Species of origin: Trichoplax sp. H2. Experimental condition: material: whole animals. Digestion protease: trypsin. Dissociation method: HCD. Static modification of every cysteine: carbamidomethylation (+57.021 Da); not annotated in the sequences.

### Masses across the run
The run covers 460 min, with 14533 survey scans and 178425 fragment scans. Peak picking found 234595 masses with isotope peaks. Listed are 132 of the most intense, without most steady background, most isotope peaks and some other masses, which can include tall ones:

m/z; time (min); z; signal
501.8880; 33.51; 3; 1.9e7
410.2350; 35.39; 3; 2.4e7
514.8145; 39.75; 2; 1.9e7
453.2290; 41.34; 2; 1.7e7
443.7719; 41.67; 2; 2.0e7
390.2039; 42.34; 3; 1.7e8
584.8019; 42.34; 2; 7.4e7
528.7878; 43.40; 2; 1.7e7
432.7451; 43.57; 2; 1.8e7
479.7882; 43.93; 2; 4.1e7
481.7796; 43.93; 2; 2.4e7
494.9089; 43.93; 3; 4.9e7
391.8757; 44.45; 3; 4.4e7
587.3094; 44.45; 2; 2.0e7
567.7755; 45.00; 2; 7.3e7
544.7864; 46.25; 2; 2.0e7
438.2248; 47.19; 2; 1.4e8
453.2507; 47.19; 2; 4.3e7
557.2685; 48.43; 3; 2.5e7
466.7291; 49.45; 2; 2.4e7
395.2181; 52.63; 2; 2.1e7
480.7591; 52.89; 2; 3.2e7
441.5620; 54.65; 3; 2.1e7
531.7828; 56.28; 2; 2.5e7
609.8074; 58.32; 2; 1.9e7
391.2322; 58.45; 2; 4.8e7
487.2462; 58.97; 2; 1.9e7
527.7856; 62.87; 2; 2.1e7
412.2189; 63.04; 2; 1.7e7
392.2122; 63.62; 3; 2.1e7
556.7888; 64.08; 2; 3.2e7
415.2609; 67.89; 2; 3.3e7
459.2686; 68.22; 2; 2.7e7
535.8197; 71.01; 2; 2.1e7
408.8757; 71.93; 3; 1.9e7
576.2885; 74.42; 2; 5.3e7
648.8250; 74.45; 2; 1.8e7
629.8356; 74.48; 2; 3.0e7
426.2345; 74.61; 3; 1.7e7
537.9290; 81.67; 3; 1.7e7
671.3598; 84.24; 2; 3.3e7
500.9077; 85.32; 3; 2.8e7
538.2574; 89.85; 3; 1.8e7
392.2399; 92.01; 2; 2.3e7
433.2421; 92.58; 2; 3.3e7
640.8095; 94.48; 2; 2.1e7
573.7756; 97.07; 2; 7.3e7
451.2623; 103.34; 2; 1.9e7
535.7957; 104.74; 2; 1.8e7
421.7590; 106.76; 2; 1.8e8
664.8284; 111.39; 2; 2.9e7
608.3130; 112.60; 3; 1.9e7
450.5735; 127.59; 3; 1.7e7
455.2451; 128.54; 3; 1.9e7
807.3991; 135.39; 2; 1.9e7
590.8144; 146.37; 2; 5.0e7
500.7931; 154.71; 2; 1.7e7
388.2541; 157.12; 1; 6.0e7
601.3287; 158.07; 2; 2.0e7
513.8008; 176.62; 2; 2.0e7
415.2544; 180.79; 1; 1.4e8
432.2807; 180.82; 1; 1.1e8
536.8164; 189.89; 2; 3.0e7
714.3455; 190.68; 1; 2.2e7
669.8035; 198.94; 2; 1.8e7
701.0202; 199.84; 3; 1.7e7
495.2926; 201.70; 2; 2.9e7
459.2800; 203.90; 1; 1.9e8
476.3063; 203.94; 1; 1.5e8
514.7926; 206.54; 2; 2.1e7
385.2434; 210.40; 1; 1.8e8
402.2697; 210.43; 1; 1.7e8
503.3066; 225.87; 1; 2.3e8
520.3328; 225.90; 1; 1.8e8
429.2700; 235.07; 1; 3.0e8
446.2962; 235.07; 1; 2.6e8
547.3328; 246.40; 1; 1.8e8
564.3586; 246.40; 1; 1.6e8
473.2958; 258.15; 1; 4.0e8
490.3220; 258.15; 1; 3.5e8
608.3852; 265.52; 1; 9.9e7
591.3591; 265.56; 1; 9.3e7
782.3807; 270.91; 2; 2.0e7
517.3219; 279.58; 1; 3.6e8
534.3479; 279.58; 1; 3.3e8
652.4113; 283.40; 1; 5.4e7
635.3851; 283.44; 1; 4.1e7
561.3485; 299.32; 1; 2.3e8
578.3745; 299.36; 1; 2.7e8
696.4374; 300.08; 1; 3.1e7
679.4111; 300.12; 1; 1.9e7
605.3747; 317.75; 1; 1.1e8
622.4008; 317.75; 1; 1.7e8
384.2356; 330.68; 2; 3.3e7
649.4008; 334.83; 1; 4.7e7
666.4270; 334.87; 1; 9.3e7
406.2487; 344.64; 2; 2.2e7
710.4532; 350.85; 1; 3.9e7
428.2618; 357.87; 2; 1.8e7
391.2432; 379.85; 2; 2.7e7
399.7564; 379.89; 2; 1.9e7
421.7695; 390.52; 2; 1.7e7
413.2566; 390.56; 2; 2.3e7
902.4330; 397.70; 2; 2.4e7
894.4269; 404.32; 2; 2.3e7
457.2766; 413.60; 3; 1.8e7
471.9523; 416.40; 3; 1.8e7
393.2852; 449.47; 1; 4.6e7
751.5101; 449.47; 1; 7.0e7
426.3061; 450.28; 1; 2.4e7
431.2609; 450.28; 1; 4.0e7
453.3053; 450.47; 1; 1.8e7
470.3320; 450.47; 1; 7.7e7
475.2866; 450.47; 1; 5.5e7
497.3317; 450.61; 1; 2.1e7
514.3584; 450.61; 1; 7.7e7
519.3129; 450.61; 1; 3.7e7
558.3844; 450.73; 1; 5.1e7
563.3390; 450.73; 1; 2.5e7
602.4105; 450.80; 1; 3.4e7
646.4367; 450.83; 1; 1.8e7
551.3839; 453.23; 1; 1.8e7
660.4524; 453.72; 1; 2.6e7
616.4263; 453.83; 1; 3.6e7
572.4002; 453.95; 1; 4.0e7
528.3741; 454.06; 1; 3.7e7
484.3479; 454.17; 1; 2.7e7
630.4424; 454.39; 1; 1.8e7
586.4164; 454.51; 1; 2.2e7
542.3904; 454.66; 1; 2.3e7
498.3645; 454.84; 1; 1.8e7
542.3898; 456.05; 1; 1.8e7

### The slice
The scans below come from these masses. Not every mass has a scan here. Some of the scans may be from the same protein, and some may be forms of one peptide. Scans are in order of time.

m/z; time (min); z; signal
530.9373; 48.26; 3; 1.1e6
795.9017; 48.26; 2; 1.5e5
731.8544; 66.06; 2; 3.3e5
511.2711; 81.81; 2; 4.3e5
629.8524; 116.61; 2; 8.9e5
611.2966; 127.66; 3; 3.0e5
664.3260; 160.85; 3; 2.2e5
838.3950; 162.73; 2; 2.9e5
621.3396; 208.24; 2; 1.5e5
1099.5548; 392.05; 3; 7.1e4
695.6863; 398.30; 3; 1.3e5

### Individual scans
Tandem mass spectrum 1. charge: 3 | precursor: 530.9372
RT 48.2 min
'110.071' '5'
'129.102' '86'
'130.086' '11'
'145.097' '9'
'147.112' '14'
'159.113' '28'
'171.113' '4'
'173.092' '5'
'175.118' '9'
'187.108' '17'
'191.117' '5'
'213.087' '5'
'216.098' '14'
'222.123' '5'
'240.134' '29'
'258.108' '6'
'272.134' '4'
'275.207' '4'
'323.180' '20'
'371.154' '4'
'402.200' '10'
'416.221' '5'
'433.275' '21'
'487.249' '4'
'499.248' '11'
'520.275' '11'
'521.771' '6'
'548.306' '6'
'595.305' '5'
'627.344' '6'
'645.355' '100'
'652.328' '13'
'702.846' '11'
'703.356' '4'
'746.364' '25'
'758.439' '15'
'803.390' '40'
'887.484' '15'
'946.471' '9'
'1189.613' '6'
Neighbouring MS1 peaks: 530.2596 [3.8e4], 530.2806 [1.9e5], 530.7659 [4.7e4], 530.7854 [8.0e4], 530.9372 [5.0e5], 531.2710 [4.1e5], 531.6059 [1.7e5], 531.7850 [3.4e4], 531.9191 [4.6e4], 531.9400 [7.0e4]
Sequence: VSTNSSQELPDSAKK (firm, 99%)
Assigned peaks: 129.102 is y1-H2O; 130.086 is y1-NH3; 147.112 is y1; 159.113 is a2; 187.108 is b2; 213.087 is int PD; 216.098 is int TN; 258.108 is int QE; 275.207 is y2; 323.180 is y6++; 371.154 is int PDSA; 402.200 is b4; 433.275 is y4; 499.248 is int PDSAK; 548.306 is y5; 595.305 is y11++; 627.344 is y6-H2O; 645.355 is y6; 652.328 is y12++; 702.846 is y13++; 746.364 is y14++; 758.439 is y7; 887.484 is y8; 1189.613 is y11

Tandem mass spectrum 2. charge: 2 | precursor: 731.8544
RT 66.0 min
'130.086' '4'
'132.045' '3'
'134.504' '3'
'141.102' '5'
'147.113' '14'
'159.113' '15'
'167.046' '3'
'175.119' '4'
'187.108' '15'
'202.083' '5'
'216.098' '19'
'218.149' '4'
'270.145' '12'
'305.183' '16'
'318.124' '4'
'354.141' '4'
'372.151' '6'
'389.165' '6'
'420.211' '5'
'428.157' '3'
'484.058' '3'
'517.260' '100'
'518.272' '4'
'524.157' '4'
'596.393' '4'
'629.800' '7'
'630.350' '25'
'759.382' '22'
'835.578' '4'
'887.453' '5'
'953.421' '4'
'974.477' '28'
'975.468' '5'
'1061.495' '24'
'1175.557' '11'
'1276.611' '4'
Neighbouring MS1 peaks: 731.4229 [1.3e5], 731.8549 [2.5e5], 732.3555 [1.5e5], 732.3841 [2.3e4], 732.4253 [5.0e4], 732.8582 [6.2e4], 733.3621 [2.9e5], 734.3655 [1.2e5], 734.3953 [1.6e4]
Against scan 1, this peptide measures about 128.10 Da lighter. The peaks in common include scan 1's b2 and y1. Shifted by that mass: that scan's y4 to 305.183 (y3 here), y5 to 420.211 (y4 here), y6 to 517.260 (y5 here), y7 to 630.350 (y6 here), y8 to 759.382 (y7 here).
Sequence: VSTNSSQELPDSAK (firm, 99%)
Assigned peaks: 130.086 is y1-NH3; 147.113 is y1; 159.113 is a2; 187.108 is b2; 202.083 is int NS; 216.098 is int TN; 218.149 is y2; 270.145 is b3-H2O; 305.183 is y3; 420.211 is y4; 517.260 is y5; 629.800 is y12-H2O++; 630.350 is y6; 759.382 is y7; 887.453 is y8; 974.477 is y9; 1061.495 is y10; 1175.557 is y11; 1276.611 is y12

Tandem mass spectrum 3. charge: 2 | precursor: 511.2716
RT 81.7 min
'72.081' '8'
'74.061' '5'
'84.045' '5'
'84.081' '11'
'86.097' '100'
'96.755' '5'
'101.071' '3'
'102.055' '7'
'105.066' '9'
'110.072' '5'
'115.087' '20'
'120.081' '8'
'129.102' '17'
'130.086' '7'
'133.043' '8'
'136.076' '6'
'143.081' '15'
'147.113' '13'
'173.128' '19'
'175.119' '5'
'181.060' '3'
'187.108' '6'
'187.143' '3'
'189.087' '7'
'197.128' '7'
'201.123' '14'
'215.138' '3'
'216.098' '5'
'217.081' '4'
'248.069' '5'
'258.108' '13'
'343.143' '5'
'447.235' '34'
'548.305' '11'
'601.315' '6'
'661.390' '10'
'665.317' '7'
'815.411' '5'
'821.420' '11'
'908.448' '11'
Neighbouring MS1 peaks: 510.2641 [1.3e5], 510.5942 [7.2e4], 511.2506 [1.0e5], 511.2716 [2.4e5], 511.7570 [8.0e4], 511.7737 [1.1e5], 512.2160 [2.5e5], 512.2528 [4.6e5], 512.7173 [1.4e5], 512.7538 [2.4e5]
Sequence: ISCLSNSIK (firm, 99%)
Assigned peaks: 84.081 is immonium K-NH3; 86.097 is immonium L/I; 129.102 is y1-H2O; 130.086 is y1-NH3; 133.043 is immonium C(cam); 147.113 is y1; 173.128 is a2; 201.123 is b2; 248.069 is int SC; 343.143 is b3-H2O; 548.305 is y5; 661.390 is y6; 821.420 is y7; 908.448 is y8

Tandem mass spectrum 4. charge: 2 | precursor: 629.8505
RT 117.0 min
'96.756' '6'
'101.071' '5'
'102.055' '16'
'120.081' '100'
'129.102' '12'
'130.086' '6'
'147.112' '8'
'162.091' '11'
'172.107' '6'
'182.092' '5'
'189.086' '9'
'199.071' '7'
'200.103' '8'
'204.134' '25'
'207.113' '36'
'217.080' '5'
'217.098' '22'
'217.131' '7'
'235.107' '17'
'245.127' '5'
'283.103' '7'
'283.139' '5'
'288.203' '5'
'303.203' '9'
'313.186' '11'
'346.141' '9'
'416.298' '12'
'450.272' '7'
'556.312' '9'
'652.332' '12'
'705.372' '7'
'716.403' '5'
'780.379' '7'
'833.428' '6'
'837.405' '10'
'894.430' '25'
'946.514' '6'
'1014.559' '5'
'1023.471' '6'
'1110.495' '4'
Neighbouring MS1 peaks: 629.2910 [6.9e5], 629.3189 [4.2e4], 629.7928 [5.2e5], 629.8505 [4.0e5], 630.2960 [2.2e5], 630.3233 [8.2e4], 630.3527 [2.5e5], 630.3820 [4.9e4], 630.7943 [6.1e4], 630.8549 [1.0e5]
Sequence: QAIIQATDTVAK (good, 85%)
Assigned peaks: 101.071 is a1; 129.102 is y1-H2O; 130.086 is y1-NH3; 147.112 is y1; 172.107 is a2; 182.092 is b2-H2O; 200.103 is b2; 313.186 is b3; 705.372 is y7; 833.428 is y8; 946.514 is y9
Further peaks fit a co-eluting peptide: FSEGGGASDFVGK [z=2] - 204.134 is y2; 235.107 is b2; 303.203 is y3; 450.272 is y4; 780.379 is y8; 837.405 is y9; 894.430 is y10; 1023.471 is y11; 1110.495 is y12

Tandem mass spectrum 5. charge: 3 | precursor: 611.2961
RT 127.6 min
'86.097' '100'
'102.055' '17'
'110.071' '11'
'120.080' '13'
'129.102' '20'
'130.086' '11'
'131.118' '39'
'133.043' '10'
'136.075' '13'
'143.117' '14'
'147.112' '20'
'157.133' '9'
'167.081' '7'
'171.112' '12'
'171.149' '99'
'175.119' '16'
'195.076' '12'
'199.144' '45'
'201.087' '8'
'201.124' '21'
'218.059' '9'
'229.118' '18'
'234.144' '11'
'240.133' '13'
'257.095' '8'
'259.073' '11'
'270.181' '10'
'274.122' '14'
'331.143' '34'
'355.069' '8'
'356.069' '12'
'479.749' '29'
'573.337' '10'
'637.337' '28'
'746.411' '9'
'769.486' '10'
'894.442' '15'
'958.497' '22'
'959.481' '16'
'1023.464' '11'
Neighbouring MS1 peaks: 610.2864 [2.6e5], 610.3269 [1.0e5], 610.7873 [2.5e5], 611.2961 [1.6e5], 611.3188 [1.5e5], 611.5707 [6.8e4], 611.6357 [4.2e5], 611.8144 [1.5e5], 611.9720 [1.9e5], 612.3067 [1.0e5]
Sequence: LCGLVESDPDDQSLKR (good, 90%)
Assigned peaks: 86.097 is immonium L/I; 102.055 is immonium E; 133.043 is immonium C(cam); 175.119 is y1; 270.181 is int GLV; 274.122 is b2; 331.143 is b3; 479.749 is y8++; 746.411 is y6; 958.497 is y8

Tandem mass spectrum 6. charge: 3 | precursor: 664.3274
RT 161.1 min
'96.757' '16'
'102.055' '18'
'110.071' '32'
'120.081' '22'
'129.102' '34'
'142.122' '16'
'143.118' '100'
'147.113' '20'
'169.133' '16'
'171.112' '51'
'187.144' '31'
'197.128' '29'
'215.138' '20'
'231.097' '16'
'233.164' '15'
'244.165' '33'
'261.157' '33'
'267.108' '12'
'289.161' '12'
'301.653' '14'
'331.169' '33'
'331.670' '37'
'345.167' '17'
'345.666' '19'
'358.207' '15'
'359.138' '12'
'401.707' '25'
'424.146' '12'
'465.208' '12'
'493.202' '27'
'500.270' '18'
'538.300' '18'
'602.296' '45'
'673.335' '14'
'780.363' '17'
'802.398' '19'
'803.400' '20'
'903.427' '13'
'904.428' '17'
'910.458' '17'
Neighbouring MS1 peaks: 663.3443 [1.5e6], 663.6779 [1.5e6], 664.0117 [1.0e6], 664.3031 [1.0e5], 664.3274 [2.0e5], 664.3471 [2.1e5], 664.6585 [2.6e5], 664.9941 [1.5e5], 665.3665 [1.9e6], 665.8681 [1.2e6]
Sequence: LTASSSFTQEQLADDIHK (tentative, 60%)
Assigned peaks: 102.055 is immonium E; 110.071 is immonium H; 120.081 is immonium F; 129.102 is y1-H2O; 147.113 is y1; 187.144 is a2; 197.128 is b2-H2O; 215.138 is b2

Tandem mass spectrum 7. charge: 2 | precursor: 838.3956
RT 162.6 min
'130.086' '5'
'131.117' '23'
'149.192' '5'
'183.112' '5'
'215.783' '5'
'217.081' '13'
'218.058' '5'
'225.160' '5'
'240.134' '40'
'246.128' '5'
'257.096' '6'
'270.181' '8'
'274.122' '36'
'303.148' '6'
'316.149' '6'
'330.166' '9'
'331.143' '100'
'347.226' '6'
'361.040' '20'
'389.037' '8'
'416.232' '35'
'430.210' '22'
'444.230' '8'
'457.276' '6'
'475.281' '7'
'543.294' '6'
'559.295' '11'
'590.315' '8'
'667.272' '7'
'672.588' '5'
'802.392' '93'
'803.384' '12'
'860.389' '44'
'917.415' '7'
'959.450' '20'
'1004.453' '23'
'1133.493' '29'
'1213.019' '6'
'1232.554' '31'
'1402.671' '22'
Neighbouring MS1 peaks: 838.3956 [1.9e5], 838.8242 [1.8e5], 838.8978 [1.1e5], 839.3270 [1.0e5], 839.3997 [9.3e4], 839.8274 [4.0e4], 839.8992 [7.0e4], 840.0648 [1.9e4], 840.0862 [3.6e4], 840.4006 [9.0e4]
Relative to scan 5, this peptide measures about 156.09 Da lighter. Shared peaks include scan 5's b2 and b3. Shifted by that mass: that scan's y6 to 590.315 (y5 here), y8 to 802.392 (y7 here).
Sequence: LCGLVESDPDDQSLK (firm, 99%)
Assigned peaks: 130.086 is y1-NH3; 217.081 is int ES; 218.058 is int CG; 246.128 is a2; 270.181 is int GLV; 274.122 is b2; 303.148 is a3; 316.149 is int VES; 331.143 is b3; 347.226 is y3; 416.232 is a4; 430.210 is int CGLV; 444.230 is b4; 457.276 is y4-H2O; 475.281 is y4; 543.294 is b5; 590.315 is y5; 802.392 is y7; 917.415 is y8; 1004.453 is y9; 1133.493 is y10; 1232.554 is y11; 1402.671 is y13

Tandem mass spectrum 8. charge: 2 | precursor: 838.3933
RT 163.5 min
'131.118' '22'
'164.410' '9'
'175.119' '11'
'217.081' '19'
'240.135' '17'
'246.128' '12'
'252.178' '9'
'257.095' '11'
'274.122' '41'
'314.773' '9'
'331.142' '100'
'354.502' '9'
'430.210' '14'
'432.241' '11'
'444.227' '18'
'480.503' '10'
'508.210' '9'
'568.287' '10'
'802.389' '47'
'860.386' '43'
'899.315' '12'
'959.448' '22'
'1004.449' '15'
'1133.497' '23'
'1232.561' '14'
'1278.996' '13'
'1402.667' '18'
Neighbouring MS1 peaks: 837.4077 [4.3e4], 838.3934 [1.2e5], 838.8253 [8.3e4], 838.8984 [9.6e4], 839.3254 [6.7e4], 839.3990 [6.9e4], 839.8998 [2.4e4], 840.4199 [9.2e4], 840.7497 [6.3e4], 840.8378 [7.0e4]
Same precursor as scan 7. Shared peaks include scan 7's b2, b3, b4, y7, y9, y10, y11 and y13.
Sequence: LCGLVESDPDDQSLK (good, 90%)
Assigned peaks: 217.081 is int ES; 246.128 is a2; 274.122 is b2; 331.142 is b3; 430.210 is int CGLV; 444.227 is b4; 802.389 is y7; 1004.449 is y9; 1133.497 is y10; 1232.561 is y11; 1402.667 is y13

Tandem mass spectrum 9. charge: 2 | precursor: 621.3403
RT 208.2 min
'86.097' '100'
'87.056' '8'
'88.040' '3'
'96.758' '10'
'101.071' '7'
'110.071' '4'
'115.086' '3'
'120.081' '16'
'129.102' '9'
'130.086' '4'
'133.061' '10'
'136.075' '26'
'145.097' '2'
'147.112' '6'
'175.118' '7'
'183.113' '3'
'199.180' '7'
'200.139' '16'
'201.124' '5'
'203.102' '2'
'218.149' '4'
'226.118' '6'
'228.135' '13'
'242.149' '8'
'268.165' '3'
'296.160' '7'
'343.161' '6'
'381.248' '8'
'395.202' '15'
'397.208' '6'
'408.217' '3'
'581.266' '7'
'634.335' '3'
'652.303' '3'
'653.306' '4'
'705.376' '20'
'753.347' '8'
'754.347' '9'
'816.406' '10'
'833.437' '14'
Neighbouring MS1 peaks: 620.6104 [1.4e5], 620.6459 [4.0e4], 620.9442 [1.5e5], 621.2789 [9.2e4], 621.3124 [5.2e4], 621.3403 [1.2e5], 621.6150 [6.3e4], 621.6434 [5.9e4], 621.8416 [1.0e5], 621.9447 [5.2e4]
Relative to scan 4, this peptide measures about 17.02 Da lighter. Recurring here: scan 4's y1, y7 and y8. Shifted by that mass: scan 4's b3 to 296.160.
Sequence: (-17.03)-QAIIQATDTVAK (firm, 99%)
Assigned peaks: 86.097 is immonium L/I; 88.040 is immonium D; 101.071 is immonium Q; 129.102 is y1-H2O; 130.086 is y1-NH3; 147.112 is y1; 200.139 is y2-H2O; 201.124 is y2-NH3; 218.149 is y2; 242.149 is int IQ; 268.165 is a3; 296.160 is b3; 408.217 is y8-H2O++; 634.335 is y6; 705.376 is y7; 816.406 is y8-NH3; 833.437 is y8

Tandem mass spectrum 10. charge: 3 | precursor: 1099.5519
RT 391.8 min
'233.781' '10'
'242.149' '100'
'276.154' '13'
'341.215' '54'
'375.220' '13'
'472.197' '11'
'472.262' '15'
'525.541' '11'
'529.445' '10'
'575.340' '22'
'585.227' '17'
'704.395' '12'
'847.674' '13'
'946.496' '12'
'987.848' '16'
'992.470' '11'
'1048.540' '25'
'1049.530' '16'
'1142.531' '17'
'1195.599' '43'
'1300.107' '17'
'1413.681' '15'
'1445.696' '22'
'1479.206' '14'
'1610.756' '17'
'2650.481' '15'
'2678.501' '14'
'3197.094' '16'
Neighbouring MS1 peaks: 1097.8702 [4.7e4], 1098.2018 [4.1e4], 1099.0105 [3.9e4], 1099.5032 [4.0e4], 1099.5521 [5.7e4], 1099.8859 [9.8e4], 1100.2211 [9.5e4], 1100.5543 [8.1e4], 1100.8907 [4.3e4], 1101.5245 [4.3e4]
Sequence: IQVMAGVIDSPKEPVTDASYFACLETVVEK (good, 90%)
Assigned peaks: 242.149 is b2; 276.154 is y2; 341.215 is b3; 375.220 is y3; 472.262 is b4; 575.340 is y5; 704.395 is y6; 1048.540 is y9; 1195.599 is y10; 1445.696 is y12

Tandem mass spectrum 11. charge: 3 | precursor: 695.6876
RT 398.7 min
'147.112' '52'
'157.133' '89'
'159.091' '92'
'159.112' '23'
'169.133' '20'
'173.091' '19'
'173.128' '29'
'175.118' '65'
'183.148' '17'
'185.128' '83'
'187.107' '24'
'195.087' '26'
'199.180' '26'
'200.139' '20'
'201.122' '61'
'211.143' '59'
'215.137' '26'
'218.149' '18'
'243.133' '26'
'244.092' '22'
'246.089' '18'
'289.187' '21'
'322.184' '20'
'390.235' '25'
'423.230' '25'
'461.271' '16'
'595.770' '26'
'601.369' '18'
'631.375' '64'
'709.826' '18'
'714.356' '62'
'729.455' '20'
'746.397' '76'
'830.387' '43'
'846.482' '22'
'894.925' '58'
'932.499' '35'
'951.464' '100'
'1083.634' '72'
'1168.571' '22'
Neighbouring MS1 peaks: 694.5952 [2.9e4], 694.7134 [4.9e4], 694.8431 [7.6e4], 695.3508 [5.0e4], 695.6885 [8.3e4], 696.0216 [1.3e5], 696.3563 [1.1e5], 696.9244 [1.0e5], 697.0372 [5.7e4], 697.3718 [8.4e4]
Sequence: MTGLVNEMLYSVDGLATAAK picked at isotope +1 (good, 90%)
Assigned peaks: 147.112 is y1; 187.107 is y4-NH3++; 200.139 is y2-H2O; 201.122 is y2-NH3; 218.149 is y2; 289.187 is y3; 390.235 is y4; 461.271 is y5; 631.375 is y7; 746.397 is y8; 932.499 is y10

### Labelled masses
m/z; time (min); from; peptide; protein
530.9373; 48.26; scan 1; VSTNSSQELPDSAKK; FERM domain-containing protein (B3RHY4)
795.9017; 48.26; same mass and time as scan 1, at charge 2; VSTNSSQELPDSAKK; FERM domain-containing protein (B3RHY4)
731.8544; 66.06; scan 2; VSTNSSQELPDSAK; FERM domain-containing protein (B3RHY4)
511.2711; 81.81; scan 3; ISCLSNSIK; FERM domain-containing protein (B3RHY4)
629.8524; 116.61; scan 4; QAIIQATDTVAK; FERM domain-containing protein (B3RHY4)
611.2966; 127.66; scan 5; LCGLVESDPDDQSLKR; FERM domain-containing protein (B3RHY4)
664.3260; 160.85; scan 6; LTASSSFTQEQLADDIHK (uncertain); FERM domain-containing protein (B3RHY4), if the peptide is right
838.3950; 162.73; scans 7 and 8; LCGLVESDPDDQSLK; FERM domain-containing protein (B3RHY4)
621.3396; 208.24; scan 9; (-17.03)-QAIIQATDTVAK; FERM domain-containing protein (B3RHY4)
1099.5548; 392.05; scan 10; IQVMAGVIDSPKEPVTDASYFACLETVVEK; FERM domain-containing protein (B3RHY4)
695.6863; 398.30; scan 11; MTGLVNEMLYSVDGLATAAK picked at isotope +1; FERM domain-containing protein (B3RHY4)

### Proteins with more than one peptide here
- Scans 1, 2, 3, 4, 5, 7, 8, 9, 10 and 11: 8 peptides of FERM domain-containing protein (TRIADDRAFT_19795, B3RHY4, Trichoplax adhaerens). These scans cover residues 1240-1254, 1352-1381, 1454-1465, 1684-1703, 1825-1840 and 1948-1956 of its 2468 residues. Scan 6 may belong here too.